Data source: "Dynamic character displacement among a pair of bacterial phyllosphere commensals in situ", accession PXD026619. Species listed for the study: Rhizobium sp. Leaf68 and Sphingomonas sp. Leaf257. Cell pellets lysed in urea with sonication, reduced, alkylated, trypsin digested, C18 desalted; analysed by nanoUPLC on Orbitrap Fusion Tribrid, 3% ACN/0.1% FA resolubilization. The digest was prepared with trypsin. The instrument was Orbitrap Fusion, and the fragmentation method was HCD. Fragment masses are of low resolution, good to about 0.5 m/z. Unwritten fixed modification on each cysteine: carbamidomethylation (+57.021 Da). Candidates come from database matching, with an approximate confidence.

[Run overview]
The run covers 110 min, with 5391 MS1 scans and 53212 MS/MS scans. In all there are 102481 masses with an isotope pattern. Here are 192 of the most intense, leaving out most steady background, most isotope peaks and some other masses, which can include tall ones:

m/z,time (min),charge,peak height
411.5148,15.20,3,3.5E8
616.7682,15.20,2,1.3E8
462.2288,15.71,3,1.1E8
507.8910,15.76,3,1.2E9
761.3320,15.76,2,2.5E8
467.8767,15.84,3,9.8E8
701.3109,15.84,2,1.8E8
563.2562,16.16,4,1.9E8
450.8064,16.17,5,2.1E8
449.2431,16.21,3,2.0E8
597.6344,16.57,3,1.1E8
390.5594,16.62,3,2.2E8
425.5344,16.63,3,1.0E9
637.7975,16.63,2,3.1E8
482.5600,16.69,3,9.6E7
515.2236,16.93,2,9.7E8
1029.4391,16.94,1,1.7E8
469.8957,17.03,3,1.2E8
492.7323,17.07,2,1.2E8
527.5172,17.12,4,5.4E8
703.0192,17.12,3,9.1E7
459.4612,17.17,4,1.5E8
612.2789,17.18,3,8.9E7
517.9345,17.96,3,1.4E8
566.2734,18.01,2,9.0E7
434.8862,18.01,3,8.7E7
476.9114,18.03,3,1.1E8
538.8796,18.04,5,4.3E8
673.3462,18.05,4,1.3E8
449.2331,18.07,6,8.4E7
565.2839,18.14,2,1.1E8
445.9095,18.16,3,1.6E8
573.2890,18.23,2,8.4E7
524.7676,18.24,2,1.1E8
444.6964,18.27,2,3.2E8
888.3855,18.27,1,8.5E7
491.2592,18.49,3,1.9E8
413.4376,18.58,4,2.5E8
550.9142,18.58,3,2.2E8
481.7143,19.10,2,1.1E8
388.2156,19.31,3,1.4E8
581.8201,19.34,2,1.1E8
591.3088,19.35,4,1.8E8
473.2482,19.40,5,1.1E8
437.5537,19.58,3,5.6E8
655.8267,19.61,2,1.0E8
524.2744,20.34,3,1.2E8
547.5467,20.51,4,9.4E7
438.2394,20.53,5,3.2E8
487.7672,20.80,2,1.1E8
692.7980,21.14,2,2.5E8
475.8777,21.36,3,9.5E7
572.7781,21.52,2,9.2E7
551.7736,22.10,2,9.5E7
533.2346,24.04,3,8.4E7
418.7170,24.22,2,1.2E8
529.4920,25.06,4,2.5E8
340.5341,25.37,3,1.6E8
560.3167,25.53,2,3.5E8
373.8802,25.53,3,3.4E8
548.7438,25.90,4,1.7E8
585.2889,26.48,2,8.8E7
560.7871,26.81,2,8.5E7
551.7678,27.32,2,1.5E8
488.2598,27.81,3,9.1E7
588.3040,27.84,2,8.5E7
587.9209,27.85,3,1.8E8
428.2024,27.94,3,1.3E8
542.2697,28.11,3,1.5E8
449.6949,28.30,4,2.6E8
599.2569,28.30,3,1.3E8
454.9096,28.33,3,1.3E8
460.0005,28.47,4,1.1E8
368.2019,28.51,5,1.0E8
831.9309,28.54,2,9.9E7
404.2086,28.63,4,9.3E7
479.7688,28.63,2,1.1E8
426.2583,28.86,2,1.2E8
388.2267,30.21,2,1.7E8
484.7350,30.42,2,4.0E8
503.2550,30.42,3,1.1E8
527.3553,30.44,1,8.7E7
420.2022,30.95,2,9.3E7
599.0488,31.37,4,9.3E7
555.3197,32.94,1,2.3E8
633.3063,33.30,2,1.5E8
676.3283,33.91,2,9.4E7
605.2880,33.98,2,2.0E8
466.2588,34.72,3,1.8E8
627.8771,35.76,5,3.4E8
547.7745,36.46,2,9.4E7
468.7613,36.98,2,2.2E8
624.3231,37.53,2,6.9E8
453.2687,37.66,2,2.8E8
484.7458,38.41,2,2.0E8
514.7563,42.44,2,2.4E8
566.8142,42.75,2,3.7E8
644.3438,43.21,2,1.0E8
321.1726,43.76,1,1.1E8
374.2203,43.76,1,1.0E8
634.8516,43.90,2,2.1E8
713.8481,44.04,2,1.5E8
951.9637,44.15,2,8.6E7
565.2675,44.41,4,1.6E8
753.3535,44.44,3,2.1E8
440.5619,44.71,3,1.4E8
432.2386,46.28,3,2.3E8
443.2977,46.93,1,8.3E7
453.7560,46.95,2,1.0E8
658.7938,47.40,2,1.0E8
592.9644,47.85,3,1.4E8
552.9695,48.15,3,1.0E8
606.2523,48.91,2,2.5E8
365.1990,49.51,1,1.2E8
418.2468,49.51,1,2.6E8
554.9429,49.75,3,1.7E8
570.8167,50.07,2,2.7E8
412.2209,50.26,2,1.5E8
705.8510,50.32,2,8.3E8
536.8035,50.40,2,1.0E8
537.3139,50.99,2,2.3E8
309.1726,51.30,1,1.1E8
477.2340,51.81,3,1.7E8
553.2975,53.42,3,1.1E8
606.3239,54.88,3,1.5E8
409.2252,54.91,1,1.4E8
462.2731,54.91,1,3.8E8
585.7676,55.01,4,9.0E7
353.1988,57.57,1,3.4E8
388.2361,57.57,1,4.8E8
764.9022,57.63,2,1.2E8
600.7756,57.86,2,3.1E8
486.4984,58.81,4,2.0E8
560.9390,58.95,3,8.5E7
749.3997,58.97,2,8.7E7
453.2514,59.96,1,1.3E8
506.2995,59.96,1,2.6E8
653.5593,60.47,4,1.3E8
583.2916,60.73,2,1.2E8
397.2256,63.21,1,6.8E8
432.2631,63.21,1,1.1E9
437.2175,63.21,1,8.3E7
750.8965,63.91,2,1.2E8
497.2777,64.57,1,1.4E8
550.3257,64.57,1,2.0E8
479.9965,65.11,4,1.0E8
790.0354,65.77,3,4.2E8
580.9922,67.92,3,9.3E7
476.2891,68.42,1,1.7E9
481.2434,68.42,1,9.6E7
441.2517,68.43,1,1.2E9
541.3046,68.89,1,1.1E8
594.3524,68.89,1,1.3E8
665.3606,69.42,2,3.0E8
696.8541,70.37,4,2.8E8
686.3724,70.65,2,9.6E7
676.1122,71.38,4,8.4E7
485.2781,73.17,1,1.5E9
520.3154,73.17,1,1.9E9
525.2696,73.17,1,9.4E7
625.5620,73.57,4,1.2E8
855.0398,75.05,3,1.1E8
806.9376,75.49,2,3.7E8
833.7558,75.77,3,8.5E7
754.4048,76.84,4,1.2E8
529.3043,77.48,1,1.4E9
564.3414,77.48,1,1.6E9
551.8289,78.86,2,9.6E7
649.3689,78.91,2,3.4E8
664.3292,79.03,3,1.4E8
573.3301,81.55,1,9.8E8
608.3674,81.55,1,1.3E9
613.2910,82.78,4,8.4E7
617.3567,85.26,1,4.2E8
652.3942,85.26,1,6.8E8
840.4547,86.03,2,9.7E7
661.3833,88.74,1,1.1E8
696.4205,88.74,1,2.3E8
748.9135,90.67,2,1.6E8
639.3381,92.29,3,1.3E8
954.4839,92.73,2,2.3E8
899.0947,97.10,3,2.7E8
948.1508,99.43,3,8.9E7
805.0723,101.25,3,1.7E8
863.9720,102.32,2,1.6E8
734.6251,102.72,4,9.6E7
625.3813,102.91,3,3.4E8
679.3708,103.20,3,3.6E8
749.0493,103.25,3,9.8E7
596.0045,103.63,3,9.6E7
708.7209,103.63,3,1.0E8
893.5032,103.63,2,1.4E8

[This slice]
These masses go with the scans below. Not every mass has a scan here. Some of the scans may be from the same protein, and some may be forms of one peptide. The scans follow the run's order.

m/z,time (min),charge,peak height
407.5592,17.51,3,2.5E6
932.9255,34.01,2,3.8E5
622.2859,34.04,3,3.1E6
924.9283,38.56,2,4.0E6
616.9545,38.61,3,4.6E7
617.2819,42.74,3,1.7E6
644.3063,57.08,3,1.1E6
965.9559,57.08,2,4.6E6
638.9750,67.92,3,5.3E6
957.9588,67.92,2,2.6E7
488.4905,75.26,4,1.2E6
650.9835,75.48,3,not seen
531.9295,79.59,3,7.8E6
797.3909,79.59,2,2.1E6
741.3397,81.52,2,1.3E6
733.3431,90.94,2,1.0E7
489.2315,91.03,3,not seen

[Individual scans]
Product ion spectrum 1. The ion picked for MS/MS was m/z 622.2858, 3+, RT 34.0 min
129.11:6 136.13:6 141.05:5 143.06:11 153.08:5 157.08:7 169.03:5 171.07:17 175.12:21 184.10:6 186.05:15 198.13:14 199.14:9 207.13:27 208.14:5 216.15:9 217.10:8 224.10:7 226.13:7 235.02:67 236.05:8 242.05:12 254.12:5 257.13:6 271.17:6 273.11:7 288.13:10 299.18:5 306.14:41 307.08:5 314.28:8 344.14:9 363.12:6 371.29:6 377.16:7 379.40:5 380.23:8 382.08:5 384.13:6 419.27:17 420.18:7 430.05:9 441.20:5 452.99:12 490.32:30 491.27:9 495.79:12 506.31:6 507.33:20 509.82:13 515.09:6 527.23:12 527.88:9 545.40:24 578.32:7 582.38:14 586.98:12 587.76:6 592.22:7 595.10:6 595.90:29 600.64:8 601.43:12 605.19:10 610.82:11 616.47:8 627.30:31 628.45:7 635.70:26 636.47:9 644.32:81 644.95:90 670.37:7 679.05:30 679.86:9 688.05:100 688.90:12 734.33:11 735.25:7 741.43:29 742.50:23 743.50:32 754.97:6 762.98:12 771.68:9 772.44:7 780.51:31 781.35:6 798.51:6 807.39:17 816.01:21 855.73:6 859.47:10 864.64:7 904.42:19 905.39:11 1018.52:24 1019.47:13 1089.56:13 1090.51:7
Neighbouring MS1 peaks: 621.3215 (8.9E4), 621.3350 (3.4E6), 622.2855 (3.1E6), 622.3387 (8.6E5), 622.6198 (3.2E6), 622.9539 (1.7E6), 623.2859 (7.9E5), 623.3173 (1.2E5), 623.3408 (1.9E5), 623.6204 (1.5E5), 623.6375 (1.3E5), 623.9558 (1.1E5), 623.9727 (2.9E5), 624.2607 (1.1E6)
Sequence: M(ox)SAGQSPTANYNHALMR
Conf.: 99%
Annotated peaks: 136.13: immonium Y, 157.08: y1-18, 175.12: y1, 207.13: a2, 235.02: b2, 288.13: b3-18 or y2-18, 306.14: y2 or b3, 314.28: y5^2, 363.12: b4, 371.29: y6^2, 419.27: y3, 420.18: y3 isotope, 452.99: y7^2 or y12-18^3, 490.32: y4, 509.82: y8^2, 545.40: y9^2, 578.32: b6, 586.98: y10-18^2, 595.90: y10^2, 610.82: b12-18^2, 627.30: y5, 628.45: y5 isotope, 644.32: y11^2, 688.05: y12^2, 741.43: y6, 780.51: y14^2 or b15^2, 816.01: y15^2, 859.47: y16^2, 904.42: y7, 905.39: y7 isotope, 1018.52: y8, 1019.47: y8 isotope, 1089.56: y9, 1090.51: y9 isotope

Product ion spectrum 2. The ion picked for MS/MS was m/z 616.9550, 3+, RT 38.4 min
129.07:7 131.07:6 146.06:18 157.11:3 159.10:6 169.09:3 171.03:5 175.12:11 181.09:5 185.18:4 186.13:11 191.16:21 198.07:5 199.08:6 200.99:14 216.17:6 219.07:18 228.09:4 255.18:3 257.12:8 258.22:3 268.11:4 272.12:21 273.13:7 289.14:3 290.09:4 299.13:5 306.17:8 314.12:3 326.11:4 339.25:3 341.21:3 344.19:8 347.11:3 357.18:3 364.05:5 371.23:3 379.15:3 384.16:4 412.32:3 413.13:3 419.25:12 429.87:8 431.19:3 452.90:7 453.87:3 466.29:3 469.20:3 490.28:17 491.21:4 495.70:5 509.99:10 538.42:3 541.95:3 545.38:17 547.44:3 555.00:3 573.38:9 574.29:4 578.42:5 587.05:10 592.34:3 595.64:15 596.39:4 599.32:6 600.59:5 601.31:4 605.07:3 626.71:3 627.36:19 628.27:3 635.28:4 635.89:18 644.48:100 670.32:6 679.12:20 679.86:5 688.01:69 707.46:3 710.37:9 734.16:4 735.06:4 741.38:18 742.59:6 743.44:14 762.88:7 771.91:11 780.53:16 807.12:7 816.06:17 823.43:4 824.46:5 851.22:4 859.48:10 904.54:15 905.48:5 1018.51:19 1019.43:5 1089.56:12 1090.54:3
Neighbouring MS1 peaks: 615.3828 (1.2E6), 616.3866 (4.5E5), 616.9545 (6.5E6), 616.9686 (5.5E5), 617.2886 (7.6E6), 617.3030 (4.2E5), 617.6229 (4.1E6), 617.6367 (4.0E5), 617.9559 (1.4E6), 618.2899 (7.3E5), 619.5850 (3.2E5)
Compared with scan 1, the neutral mass is about 15.99 Da lighter. Recurring here: that scan's y8^2, y9, y9^2, y10^2, y11^2, y12^2, y15^2 and y16^2. Moved by the same mass: scan 1's b2 to 219.07, b4 to 347.11.
Sequence: MSAGQSPTANYNHALMR
Conf.: 99%
Annotated peaks: 157.11: y1-18, 175.12: y1, 191.16: a2, 200.99: b2-18, 219.07: b2, 272.12: b3-18, 289.14: y2-17, 290.09: b3, 306.17: y2, 347.11: b4, 419.25: y3, 490.28: y4, 491.21: y4 isotope, 509.99: y8^2, 545.38: y9^2, 573.38: y16^3, 595.64: y10^2, 627.36: y5, 628.27: y5 isotope, 644.48: y11^2, 688.01: y12^2, 741.38: y6, 780.53: y14^2, 816.06: y15^2, 859.48: y16^2, 904.54: y7, 905.48: y7 isotope, 1018.51: y8, 1019.43: y8 isotope, 1089.56: y9, 1090.54: y9 isotope

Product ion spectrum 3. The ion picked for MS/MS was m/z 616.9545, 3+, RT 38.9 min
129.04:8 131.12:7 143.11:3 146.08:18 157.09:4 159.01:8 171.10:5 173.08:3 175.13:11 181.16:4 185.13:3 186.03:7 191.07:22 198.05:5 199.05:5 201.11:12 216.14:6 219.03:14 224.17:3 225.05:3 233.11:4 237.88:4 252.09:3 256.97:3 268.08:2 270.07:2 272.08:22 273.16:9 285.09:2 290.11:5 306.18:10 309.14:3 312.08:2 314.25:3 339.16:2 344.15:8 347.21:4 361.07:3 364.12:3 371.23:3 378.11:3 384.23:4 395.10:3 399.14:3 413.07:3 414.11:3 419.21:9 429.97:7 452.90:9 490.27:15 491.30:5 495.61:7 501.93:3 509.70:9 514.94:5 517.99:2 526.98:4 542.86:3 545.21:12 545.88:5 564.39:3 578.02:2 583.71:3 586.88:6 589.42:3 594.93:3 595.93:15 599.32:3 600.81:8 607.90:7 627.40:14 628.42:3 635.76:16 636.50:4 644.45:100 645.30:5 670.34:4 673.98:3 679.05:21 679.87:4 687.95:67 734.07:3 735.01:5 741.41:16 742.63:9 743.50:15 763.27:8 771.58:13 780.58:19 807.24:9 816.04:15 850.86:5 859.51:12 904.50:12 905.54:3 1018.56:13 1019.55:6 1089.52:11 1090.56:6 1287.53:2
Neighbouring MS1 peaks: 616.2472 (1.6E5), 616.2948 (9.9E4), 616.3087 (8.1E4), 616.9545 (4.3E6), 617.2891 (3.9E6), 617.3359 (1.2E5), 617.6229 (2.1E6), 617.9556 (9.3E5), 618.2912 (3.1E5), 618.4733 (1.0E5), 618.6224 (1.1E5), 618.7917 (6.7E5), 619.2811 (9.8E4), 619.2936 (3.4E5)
Same precursor as scan 2 and at about the same time. Shared peaks include that scan's y8^2, y9, y10^2, y11^2, y12^2, y14^2, y15^2 and y16^2.
Sequence: MSAGQSPTANYNHALMR
Conf.: 99%
Annotated peaks: 157.09: y1-18, 175.13: y1, 191.07: a2, 201.11: b2-18, 219.03: b2, 272.08: b3-18, 290.11: b3, 306.18: y2, 347.21: b4, 419.21: y3, 452.90: y7^2, 490.27: y4, 491.30: y4 isotope, 509.70: y8^2, 545.21: b6-17 or y9^2, 595.93: y10^2, 627.40: y5, 628.42: y5 isotope, 644.45: y11^2, 679.05: y12-18^2, 687.95: y12^2, 741.41: y6, 771.58: y14-18^2, 780.58: y14^2, 816.04: y15^2, 859.51: y16^2, 904.50: y7, 905.54: y7 isotope, 1018.56: y8, 1019.55: y8 isotope, 1089.52: y9

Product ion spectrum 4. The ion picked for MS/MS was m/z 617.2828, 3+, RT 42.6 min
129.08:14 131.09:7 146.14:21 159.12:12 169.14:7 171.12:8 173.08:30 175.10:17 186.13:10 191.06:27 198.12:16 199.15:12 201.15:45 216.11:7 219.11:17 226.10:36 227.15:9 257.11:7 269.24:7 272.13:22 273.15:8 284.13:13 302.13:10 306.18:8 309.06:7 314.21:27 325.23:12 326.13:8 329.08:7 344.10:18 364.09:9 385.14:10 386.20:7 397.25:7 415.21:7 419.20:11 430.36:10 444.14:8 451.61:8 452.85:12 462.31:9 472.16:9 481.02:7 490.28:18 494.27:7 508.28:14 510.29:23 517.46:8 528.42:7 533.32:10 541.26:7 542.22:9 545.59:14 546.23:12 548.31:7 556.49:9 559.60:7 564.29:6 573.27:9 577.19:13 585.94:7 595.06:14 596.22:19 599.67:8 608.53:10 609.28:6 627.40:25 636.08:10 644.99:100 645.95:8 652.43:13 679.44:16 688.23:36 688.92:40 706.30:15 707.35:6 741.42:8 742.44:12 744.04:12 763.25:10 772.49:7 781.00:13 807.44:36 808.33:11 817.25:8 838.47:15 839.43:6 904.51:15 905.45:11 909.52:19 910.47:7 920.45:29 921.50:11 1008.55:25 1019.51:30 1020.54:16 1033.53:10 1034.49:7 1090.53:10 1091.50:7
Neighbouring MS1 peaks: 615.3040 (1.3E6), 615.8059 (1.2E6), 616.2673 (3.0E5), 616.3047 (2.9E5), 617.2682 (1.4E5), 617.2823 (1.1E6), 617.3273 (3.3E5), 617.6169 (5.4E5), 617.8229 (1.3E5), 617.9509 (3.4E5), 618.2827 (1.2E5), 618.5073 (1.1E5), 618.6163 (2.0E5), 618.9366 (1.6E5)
Relative to scan 2, this peptide measures about 0.98 Da heavier. Recurring here: that scan's y3, y4, y5, y6, y7, y8^2, y12^2 and y14^2.
Sequence: MSAGQSPTAN(deam)YNHALMR
Conf.: 80%
Lower-ranked matches: MSAGQSPTANYN(deam)HALMR - 15%
Annotated peaks (first sequence): 175.10: y1, 191.06: a2, 201.15: b2-18, 219.11: b2, 272.13: b3-18, 306.18: y2, 314.21: y5^2, 329.08: b4-18, 419.20: y3, 452.85: y7^2, 490.28: y4, 510.29: y8^2, 546.23: y9^2 or b11-18^2, 596.22: y10^2, 609.28: y5-18, 627.40: y5, 644.99: y11^2, 688.23: y12^2, 741.42: y6, 781.00: y14^2, 807.44: y15-18^2, 838.47: b16^2, 904.51: y7, 905.45: y7 isotope, 1019.51: y8, 1020.54: y8 isotope, 1090.53: y9

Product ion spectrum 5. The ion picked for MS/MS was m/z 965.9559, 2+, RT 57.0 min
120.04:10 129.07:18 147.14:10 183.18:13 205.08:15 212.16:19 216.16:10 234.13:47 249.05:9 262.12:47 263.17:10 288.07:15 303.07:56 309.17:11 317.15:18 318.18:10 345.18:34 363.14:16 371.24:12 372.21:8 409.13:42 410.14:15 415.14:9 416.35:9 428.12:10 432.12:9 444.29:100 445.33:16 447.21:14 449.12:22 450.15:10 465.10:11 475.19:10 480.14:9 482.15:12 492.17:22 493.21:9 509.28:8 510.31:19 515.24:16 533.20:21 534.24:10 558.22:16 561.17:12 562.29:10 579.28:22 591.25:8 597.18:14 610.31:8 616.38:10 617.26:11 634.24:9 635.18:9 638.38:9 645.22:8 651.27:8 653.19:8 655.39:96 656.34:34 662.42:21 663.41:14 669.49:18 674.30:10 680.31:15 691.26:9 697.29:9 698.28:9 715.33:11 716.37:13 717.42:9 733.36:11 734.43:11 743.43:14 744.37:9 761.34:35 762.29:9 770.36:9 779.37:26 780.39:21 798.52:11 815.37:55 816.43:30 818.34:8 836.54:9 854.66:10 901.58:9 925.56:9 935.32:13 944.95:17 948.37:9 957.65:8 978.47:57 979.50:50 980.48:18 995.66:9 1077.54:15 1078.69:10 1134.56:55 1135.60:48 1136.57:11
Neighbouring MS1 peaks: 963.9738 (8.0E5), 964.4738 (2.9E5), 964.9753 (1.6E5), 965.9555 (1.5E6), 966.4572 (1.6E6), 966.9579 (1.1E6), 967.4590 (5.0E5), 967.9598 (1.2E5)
Sequence: FGGM(ox)TSTVGVYCPNPISK
Conf.: 99%
Annotated peaks: 129.07: y1-18, 147.14: y1, 205.08: b2, 216.16: y2-18, 234.13: y2 or a3, 262.12: b3, 409.13: b4, 410.14: b4 isotope, 444.29: y4, 445.33: y4 isotope, 492.17: b5-18, 493.21: b5-18 isotope, 510.31: b5, 558.22: y5, 579.28: b6-18, 597.18: b6, 638.38: y6-17, 655.39: y6, 656.34: y6 isotope, 680.31: b7-18, 698.28: b7, 779.37: b8-18, 815.37: y7, 816.43: y7 isotope, 978.47: y8, 1077.54: y9, 1078.69: y9 isotope, 1134.56: y10, 1135.60: y10 isotope

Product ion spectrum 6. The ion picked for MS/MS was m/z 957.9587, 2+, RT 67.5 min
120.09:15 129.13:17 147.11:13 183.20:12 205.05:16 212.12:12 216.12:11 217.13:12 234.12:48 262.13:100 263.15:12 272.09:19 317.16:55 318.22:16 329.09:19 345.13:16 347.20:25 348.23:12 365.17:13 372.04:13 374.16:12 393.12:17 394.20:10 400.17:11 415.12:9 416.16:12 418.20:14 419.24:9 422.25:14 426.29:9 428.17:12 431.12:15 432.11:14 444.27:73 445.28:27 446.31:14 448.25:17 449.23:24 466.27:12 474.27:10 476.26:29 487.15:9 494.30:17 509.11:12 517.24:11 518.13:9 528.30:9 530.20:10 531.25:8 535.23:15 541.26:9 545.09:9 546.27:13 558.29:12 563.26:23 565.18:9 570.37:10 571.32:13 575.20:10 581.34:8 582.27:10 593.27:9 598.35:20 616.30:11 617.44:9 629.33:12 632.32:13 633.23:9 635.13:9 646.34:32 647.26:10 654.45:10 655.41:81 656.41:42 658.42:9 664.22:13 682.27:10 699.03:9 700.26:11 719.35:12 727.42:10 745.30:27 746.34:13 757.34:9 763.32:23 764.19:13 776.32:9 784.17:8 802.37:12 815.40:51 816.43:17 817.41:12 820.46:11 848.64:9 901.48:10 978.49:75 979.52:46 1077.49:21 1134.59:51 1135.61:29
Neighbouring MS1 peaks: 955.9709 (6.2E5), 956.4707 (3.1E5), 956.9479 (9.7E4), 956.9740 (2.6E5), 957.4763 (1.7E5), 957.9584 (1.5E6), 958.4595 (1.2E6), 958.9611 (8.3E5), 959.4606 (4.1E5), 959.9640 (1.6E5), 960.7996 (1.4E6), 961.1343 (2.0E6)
Against scan 5, the neutral mass is about 15.99 Da lighter. Recurring here: that scan's y1, y4, y5, y6, y7, y8, y9 and y10. Moved by the same mass: scan 5's b4 to 393.12, b5 to 494.30, b6 to 581.34, b7 to 682.27.
Sequence: FGGMTSTVGVYCPNPISK
Conf.: 99%
Annotated peaks: 129.13: y1-18, 147.11: y1, 205.05: b2, 216.12: y2-18, 217.13: y2-17, 234.12: y2 or a3, 262.13: b3, 347.20: y3, 365.17: a4, 393.12: b4, 426.29: y4-18, 444.27: y4, 445.28: y4 isotope, 476.26: b5-18, 494.30: b5, 541.26: y5-17, 558.29: y5, 563.26: b6-18, 581.34: b6, 655.41: y6, 656.41: y6 isotope, 664.22: b7-18, 682.27: b7, 763.32: b8-18, 764.19: b8-18 isotope, 815.40: y7, 816.43: y7 isotope, 978.49: y8, 979.52: y8 isotope, 1077.49: y9, 1134.59: y10, 1135.61: y10 isotope

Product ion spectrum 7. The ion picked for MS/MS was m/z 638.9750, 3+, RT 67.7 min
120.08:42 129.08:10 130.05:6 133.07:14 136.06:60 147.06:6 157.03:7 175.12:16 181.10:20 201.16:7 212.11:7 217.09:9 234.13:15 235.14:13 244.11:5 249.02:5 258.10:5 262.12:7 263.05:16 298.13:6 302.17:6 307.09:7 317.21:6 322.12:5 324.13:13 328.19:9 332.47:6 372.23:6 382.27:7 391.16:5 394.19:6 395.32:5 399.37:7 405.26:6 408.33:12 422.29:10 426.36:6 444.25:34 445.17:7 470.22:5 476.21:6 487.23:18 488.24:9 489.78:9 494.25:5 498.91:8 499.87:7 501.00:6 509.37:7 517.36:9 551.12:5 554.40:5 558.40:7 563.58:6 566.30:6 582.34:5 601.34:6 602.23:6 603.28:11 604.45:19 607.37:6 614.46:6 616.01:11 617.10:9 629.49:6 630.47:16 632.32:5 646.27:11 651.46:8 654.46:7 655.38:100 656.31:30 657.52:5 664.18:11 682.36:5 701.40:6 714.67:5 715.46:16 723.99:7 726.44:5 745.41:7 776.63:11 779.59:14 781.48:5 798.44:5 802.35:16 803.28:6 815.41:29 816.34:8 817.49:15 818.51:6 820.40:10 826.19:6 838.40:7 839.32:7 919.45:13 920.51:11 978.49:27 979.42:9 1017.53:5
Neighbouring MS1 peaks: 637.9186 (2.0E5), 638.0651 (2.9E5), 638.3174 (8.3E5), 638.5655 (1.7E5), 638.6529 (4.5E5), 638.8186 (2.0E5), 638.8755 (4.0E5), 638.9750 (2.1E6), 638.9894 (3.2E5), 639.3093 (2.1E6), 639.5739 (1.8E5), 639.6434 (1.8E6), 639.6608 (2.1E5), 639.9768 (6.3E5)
Same neutral mass as scan 6, in a different charge state and at about the same time. Recurring here: that scan's b5, b7, y1, y4, y5, y6, y7 and y8.
Sequence: FGGMTSTVGVYCPNPISK
Conf.: 99%
Annotated peaks: 120.08: immonium F, 129.08: y1-18, 136.06: immonium Y, 147.06: y1, 217.09: y2-17, 234.13: y2, 244.11: b3-18, 262.12: b3, 328.19: y6^2, 408.33: y7^2, 444.25: y4, 445.17: y4 isotope, 476.21: b5-18, 489.78: y8^2, 494.25: b5, 558.40: y5, 655.38: y6, 656.31: y6 isotope, 664.18: b7-18, 682.36: b7, 781.48: b8, 815.41: y7, 816.34: y7 isotope, 820.40: b9-18, 838.40: b9, 919.45: b10-18, 978.49: y8, 979.42: y8 isotope

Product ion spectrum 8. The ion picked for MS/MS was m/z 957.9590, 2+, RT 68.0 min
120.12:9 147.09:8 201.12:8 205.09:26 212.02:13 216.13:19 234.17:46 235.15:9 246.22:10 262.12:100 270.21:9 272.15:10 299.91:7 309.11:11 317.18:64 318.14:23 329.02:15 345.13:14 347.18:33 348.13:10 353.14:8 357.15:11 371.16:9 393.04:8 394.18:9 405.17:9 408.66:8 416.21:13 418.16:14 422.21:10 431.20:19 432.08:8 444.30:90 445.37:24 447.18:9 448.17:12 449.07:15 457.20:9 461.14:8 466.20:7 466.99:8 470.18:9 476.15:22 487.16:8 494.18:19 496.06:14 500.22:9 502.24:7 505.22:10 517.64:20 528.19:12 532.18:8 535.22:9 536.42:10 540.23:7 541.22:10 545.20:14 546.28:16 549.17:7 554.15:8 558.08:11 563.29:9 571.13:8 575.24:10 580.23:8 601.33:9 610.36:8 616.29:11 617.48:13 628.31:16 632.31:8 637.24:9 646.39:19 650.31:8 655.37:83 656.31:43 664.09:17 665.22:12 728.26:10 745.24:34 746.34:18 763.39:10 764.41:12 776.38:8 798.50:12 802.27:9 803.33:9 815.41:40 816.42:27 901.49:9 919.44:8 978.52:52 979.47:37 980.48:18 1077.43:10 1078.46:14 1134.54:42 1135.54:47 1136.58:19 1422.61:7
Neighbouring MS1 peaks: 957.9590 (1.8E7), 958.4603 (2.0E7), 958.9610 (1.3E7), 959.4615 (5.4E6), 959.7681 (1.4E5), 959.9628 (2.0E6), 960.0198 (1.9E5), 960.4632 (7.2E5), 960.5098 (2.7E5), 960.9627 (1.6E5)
The same neutral mass as scan 7, at another charge and at about the same time. The peaks in common include scan 7's b3, b5, y1, y4, y6, y7 and y8.
Sequence: FGGMTSTVGVYCPNPISK
Conf.: 99%
Annotated peaks: 147.09: y1, 205.09: b2, 216.13: y2-18, 234.17: y2 or a3, 262.12: b3, 347.18: y3, 393.04: b4, 444.30: y4, 445.37: y4 isotope, 466.20: a5, 476.15: b5-18, 494.18: b5, 540.23: y5-18, 563.29: b6-18, 617.48: y11^2, 655.37: y6, 656.31: y6 isotope, 763.39: b8-18, 815.41: y7, 816.42: y7 isotope, 919.44: b10-18, 978.52: y8, 979.47: y8 isotope, 1077.43: y9, 1134.54: y10

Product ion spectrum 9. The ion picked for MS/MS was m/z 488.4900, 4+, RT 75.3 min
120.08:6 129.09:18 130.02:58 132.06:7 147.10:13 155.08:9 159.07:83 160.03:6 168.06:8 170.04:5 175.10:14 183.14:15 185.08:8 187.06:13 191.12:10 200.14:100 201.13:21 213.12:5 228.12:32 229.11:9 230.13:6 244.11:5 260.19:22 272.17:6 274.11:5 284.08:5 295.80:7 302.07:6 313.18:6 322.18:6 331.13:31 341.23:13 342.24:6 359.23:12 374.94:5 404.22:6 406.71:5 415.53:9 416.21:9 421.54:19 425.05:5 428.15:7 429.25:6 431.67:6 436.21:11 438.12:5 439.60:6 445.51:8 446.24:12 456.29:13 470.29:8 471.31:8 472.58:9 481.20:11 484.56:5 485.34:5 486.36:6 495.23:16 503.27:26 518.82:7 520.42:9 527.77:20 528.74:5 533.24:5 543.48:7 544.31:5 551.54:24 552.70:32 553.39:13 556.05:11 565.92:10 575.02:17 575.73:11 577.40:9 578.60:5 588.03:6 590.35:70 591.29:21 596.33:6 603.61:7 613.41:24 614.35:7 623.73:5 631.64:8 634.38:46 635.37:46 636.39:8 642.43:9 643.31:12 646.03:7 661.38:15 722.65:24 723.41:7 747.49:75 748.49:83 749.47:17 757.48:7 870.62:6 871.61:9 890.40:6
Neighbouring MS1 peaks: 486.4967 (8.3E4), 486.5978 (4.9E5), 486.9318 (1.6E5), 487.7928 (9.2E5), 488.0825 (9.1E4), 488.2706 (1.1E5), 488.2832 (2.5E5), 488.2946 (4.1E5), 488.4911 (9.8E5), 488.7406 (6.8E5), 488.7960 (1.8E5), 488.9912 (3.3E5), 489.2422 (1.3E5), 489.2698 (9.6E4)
Sequence: DNKKGSMEVDWASGWIK
Conf.: 99%
Annotated peaks: 129.09: y1-18, 147.10: y1, 159.07: immonium W, 260.19: y2, 341.23: b3-17, 446.24: y3, 495.23: b9^2, 503.27: y4, 552.70: b10^2, 590.35: y5, 591.29: y5 isotope, 643.31: y6-18, 661.38: y6 or y11^2, 890.40: b8

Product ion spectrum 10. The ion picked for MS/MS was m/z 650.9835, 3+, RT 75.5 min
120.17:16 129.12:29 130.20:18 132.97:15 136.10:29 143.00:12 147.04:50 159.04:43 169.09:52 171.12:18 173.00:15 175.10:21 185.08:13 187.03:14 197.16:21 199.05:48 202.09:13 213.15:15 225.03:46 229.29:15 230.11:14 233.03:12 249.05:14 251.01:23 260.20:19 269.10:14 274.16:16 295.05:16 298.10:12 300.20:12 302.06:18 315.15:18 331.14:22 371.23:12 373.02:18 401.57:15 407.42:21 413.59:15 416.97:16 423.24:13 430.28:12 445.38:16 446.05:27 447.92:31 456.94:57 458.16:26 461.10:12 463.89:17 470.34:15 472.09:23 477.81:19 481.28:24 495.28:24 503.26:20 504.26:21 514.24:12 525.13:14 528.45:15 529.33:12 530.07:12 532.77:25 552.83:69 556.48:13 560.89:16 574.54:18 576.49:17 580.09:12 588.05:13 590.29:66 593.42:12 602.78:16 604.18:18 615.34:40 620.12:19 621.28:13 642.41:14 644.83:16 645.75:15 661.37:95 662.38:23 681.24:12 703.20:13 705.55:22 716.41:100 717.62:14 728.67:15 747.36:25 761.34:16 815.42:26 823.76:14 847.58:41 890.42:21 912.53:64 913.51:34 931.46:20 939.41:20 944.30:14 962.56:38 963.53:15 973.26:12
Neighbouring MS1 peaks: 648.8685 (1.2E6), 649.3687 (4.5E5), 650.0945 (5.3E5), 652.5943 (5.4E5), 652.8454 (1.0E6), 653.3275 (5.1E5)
Same neutral mass as scan 9, in a different charge state and at about the same time. Recurring here: that scan's b8, b9^2, b10^2, y1, y2, y4 and y5.
Sequence: DNKKGSMEVDWASGWIK
Conf.: 99%
Annotated peaks: 147.04: y1, 159.04: immonium W, 202.09: a2, 260.20: y2, 495.28: b9^2, 503.26: y4, 552.83: b10^2, 590.29: y5, 661.37: y6, 662.38: y6 isotope, 761.34: b7, 847.58: y7, 890.42: b8, 962.56: y8, 963.53: y8 isotope

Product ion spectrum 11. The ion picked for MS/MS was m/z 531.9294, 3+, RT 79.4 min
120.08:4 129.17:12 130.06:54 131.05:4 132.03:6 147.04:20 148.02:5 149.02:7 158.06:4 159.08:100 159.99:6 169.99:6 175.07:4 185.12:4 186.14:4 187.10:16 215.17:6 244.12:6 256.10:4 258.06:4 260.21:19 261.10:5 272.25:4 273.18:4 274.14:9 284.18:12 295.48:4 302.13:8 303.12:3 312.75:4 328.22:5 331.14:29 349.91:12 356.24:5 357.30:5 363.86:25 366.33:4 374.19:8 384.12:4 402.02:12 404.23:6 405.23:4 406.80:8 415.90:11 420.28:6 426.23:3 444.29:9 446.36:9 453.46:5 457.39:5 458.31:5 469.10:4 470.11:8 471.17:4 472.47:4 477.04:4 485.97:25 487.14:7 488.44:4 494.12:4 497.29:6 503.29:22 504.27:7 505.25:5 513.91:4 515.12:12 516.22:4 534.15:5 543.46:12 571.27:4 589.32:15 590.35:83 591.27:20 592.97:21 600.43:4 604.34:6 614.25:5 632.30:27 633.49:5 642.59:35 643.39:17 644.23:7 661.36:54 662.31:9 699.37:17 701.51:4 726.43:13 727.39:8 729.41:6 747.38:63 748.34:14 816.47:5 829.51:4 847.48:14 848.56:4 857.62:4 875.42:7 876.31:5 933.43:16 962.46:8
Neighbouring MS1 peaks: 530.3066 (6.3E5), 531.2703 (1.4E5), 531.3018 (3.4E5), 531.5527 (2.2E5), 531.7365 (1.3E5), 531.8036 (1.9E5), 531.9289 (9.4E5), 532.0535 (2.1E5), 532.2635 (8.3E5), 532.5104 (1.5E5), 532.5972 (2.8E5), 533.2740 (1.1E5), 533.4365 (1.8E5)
Relative to scan 10, this peptide measures about 357.16 Da lighter. Recurring here: scan 10's y1, y2, y4, y5, y6, y7 and y8. Shifted by that mass, divided by the ion's charge: scan 10's b7 to 404.23 (b4 here), b10^2 to 374.19 (b7^2 here).
Sequence: KGSMEVDWASGWIK
Conf.: 99%
Annotated peaks: 129.17: y1-18, 130.06: y1-17, 147.04: y1, 159.08: immonium W, 186.14: b2, 256.10: b3-17, 260.21: y2, 374.19: b7^2, 404.23: b4, 446.36: y3, 503.29: y4, 504.27: y4 isotope, 590.35: y5, 591.27: y5 isotope, 632.30: b6, 633.49: b6 isotope, 661.36: y6, 662.31: y6 isotope, 747.38: b7, 748.34: b7 isotope, 847.48: y7, 848.56: y7 isotope, 933.43: b8, 962.46: y8

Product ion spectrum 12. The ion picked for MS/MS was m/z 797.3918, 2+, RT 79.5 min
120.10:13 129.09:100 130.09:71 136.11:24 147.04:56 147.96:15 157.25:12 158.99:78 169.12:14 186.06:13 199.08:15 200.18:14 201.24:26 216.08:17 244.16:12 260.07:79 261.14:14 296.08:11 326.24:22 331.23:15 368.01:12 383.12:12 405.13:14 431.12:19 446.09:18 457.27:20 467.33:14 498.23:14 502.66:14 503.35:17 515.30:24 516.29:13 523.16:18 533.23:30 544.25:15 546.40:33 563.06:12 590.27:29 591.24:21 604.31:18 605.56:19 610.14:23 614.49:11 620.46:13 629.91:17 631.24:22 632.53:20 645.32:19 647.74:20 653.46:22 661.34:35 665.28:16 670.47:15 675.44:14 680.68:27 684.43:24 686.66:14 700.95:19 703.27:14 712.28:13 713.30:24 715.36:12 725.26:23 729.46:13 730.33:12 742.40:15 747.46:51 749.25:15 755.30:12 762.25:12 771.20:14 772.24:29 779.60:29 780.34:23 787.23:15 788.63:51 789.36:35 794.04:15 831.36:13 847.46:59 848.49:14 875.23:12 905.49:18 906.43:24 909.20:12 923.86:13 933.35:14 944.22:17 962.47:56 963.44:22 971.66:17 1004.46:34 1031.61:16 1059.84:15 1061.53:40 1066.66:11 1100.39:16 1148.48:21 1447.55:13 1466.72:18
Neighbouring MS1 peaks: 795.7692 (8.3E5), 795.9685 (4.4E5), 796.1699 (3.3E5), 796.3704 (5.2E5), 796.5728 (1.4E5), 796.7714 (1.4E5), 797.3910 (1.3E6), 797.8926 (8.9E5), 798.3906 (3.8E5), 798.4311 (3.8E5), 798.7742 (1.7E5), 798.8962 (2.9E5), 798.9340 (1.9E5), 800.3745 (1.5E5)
The same neutral mass as scan 11, in a different charge state and at about the same time. Recurring here: that scan's b8, y1, y2, y4, y5, y6, y7 and y8.
Sequence: KGSMEVDWASGWIK
Conf.: 99%
Annotated peaks: 129.09: y1-18, 147.04: y1, 158.99: immonium W, 169.12: b2-17, 186.06: b2, 260.07: y2, 503.35: y4, 515.30: b5-18, 533.23: b5, 546.40: b10^2, 590.27: y5, 604.31: a6, 661.34: y6, 747.46: b7, 788.63: precursor-18^2, 789.36: precursor-17^2, 847.46: y7, 848.49: y7 isotope, 933.35: b8, 962.47: y8, 963.44: y8 isotope, 1004.46: b9, 1061.53: y9, 1148.48: b11

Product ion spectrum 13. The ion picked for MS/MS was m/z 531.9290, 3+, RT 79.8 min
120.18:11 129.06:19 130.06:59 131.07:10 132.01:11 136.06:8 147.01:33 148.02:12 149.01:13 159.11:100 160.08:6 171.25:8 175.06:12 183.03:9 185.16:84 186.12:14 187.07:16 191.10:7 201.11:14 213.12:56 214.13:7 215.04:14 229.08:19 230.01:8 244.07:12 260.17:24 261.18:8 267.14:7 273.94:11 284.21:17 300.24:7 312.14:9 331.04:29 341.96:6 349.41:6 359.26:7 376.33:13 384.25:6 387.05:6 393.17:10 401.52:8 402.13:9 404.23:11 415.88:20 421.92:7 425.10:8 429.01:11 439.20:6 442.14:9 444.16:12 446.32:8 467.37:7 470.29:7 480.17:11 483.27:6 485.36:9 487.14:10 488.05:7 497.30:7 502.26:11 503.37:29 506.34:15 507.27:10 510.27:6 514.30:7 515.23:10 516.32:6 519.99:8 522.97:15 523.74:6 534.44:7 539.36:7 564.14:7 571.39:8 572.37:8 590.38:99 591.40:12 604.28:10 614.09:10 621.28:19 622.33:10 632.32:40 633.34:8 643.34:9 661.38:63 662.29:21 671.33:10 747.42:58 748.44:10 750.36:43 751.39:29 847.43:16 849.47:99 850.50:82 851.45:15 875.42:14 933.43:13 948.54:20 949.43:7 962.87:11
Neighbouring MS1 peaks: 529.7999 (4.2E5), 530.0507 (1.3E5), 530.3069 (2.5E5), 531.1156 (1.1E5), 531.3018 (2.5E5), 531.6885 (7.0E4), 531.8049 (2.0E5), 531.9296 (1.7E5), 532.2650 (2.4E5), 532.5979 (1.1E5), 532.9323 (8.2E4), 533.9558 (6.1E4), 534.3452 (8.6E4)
The same precursor as scan 11 and at about the same time. The peaks in common include scan 11's b8, y1, y2, y3, y4, y5, y6 and y7.
Sequence: KGSMEVDWASGWIK
Conf.: 99%
Annotated peaks: 129.06: y1-18, 130.06: y1-17, 147.01: y1, 159.11: immonium W, 260.17: y2, 267.14: b5^2, 404.23: b4, 446.32: y3, 467.37: b8^2, 503.37: y4, 515.23: b5-18, 572.37: y5-18, 590.38: y5, 591.40: y5 isotope, 604.28: a6, 632.32: b6, 633.34: b6 isotope, 643.34: y6-18, 661.38: y6, 662.29: y6 isotope, 747.42: b7, 748.44: b7 isotope, 847.43: y7, 933.43: b8

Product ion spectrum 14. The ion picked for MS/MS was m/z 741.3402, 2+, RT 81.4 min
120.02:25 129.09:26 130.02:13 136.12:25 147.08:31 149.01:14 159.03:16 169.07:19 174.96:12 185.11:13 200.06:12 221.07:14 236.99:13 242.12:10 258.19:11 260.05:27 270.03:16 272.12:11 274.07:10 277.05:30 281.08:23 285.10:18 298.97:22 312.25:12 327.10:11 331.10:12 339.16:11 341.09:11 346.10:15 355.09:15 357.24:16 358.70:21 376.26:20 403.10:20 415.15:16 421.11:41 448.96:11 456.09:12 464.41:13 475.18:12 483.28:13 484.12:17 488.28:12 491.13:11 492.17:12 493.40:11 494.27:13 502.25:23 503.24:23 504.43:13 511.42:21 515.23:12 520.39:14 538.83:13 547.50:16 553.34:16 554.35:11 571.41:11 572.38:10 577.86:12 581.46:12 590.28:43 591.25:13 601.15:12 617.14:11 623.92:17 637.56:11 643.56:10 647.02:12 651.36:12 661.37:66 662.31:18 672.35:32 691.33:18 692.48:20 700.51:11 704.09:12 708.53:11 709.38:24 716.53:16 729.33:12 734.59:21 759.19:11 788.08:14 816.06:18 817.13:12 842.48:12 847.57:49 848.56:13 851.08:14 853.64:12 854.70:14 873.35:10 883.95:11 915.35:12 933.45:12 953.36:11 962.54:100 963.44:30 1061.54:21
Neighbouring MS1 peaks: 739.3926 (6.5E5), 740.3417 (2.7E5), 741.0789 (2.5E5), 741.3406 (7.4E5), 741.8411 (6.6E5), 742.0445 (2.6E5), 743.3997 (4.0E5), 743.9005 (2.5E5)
Compared with scan 13, the neutral mass is about 112.10 Da lighter. The peaks in common include scan 13's y1, y4, y5, y6 and y7.
Sequence: GSM(ox)EVDWASGWIK
Conf.: 99%
Annotated peaks: 129.09: y1-18, 147.08: y1, 159.03: immonium W, 242.12: y2-18, 274.07: b3-18, 403.10: b4-18, 421.11: b4, 492.17: a5, 502.25: b5-18, 503.24: y4, 590.28: y5, 591.25: y5 isotope, 661.37: y6, 662.31: y6 isotope, 847.57: y7, 848.56: y7 isotope, 962.54: y8, 963.44: y8 isotope, 1061.54: y9

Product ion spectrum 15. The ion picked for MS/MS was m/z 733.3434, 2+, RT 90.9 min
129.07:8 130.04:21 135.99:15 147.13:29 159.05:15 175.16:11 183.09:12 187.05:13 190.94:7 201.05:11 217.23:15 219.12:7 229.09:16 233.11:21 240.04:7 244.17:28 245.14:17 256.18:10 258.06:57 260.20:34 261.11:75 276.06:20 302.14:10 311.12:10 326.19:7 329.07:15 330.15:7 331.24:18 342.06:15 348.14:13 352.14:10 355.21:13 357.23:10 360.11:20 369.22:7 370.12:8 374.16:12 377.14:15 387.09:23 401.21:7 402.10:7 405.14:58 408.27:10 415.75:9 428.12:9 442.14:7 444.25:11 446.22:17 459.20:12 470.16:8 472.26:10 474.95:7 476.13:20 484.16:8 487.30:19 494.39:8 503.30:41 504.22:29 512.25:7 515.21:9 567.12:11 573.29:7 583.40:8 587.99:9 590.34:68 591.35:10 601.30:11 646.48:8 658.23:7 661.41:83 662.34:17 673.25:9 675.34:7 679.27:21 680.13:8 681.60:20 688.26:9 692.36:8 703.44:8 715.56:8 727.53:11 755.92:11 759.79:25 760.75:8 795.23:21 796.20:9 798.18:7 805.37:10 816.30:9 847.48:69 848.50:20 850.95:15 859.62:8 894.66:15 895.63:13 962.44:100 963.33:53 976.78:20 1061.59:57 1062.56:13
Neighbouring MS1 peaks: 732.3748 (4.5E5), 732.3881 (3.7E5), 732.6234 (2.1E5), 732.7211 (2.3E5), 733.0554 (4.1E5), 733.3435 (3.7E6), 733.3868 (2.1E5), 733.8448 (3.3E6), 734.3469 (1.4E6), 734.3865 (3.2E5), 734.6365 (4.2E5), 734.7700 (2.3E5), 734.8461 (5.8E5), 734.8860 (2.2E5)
Against scan 14, the neutral mass is about 15.99 Da lighter. The peaks in common include that scan's y1, y4, y5, y6, y7, y8 and y9. Moved by the same mass: scan 14's b4 to 405.14.
Sequence: GSMEVDWASGWIK
Conf.: 99%
Annotated peaks: 129.07: y1-18, 147.13: y1, 159.05: immonium W, 258.06: b3-18, 260.20: y2, 276.06: b3, 331.24: y6^2, 377.14: a4, 387.09: b4-18, 405.14: b4, 446.22: y3, 476.13: a5, 503.30: y4, 504.22: b5, 573.29: y5-17, 590.34: y5, 591.35: y5 isotope, 601.30: b6-18, 661.41: y6, 662.34: y6 isotope, 805.37: b7, 847.48: y7, 848.50: y7 isotope, 962.44: y8, 1061.59: y9, 1062.56: y9 isotope

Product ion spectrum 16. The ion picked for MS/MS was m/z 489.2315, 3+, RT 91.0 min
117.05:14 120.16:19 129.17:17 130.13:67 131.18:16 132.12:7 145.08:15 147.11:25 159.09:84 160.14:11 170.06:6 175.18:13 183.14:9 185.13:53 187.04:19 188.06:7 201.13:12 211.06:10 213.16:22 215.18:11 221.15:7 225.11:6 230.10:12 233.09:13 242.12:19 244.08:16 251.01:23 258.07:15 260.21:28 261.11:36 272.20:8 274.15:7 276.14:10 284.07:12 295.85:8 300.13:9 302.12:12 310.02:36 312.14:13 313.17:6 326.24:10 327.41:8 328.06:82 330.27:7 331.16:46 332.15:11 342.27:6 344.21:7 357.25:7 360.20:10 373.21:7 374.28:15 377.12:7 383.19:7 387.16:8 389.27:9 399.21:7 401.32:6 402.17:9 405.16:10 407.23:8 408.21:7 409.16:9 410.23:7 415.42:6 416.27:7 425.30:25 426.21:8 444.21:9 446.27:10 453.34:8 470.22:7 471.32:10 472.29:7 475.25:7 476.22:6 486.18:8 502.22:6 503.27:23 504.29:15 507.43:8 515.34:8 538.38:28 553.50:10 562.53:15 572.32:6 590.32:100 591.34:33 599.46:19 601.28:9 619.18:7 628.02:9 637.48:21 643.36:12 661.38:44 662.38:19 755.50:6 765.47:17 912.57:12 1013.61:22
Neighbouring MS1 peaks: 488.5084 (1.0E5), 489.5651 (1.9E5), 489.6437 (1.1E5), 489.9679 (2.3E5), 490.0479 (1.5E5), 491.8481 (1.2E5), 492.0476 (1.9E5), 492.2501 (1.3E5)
The same neutral mass as scan 15, in a different charge state and at about the same time. Shared peaks include scan 15's b3, b4, y1, y2, y3, y4, y5 and y6^2.
Sequence: GSMEVDWASGWIK
Conf.: 99%
Annotated peaks: 117.05: a2, 130.13: y1-17, 145.08: b2, 147.11: y1, 159.09: immonium W, 258.07: b3-18, 260.21: y2, 276.14: b3, 295.85: y5^2, 310.02: b6^2, 331.16: y6^2, 377.12: a4, 387.16: b4-18, 405.16: b4, 446.27: y3, 503.27: y4, 572.32: y5-18, 590.32: y5, 591.34: y5 isotope, 619.18: b6, 661.38: y6 or y11^2

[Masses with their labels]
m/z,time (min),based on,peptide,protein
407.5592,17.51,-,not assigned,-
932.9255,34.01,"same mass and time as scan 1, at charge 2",M(ox)SAGQSPTANYNHALMR,Glutathione-independent formaldehyde dehydrogenase (A0A7Y7USL1)
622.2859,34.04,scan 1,M(ox)SAGQSPTANYNHALMR,Glutathione-independent formaldehyde dehydrogenase (A0A7Y7USL1)
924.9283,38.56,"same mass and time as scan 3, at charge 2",MSAGQSPTANYNHALMR,Glutathione-independent formaldehyde dehydrogenase (A0A7Y7USL1)
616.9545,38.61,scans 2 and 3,MSAGQSPTANYNHALMR,Glutathione-independent formaldehyde dehydrogenase (A0A7Y7USL1)
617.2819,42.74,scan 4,MSAGQSPTAN(deam)YNHALMR (site uncertain),Glutathione-independent formaldehyde dehydrogenase (A0A7Y7USL1)
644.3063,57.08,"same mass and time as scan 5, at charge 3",FGGM(ox)TSTVGVYCPNPISK,Glutathione-independent formaldehyde dehydrogenase (A0A7Y7USL1)
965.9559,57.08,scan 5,FGGM(ox)TSTVGVYCPNPISK,Glutathione-independent formaldehyde dehydrogenase (A0A7Y7USL1)
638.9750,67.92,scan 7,FGGMTSTVGVYCPNPISK,Glutathione-independent formaldehyde dehydrogenase (A0A7Y7USL1)
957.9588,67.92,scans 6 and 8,FGGMTSTVGVYCPNPISK,Glutathione-independent formaldehyde dehydrogenase (A0A7Y7USL1)
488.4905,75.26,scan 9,DNKKGSMEVDWASGWIK,Glutathione-independent formaldehyde dehydrogenase (A0A7Y7USL1)
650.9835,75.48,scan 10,DNKKGSMEVDWASGWIK,Glutathione-independent formaldehyde dehydrogenase (A0A7Y7USL1)
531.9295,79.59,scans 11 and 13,KGSMEVDWASGWIK,Glutathione-independent formaldehyde dehydrogenase (A0A7Y7USL1)
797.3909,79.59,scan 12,KGSMEVDWASGWIK,Glutathione-independent formaldehyde dehydrogenase (A0A7Y7USL1)
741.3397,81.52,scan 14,GSM(ox)EVDWASGWIK,Glutathione-independent formaldehyde dehydrogenase (A0A7Y7USL1)
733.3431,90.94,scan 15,GSMEVDWASGWIK,Glutathione-independent formaldehyde dehydrogenase (A0A7Y7USL1)
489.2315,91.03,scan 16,GSMEVDWASGWIK,Glutathione-independent formaldehyde dehydrogenase (A0A7Y7USL1)

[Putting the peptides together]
- Scans 1, 2, 3, 4, 5, 6, 7, 8, 9, 10, 11, 12, 13, 14, 15 and 16: 5 peptides of Glutathione-independent formaldehyde dehydrogenase (HLV41_18970, A0A7Y7USL1, Sphingomonas sanguinis). These scans cover residues 299-316, 319-335 and 339-355 of its 404 residues.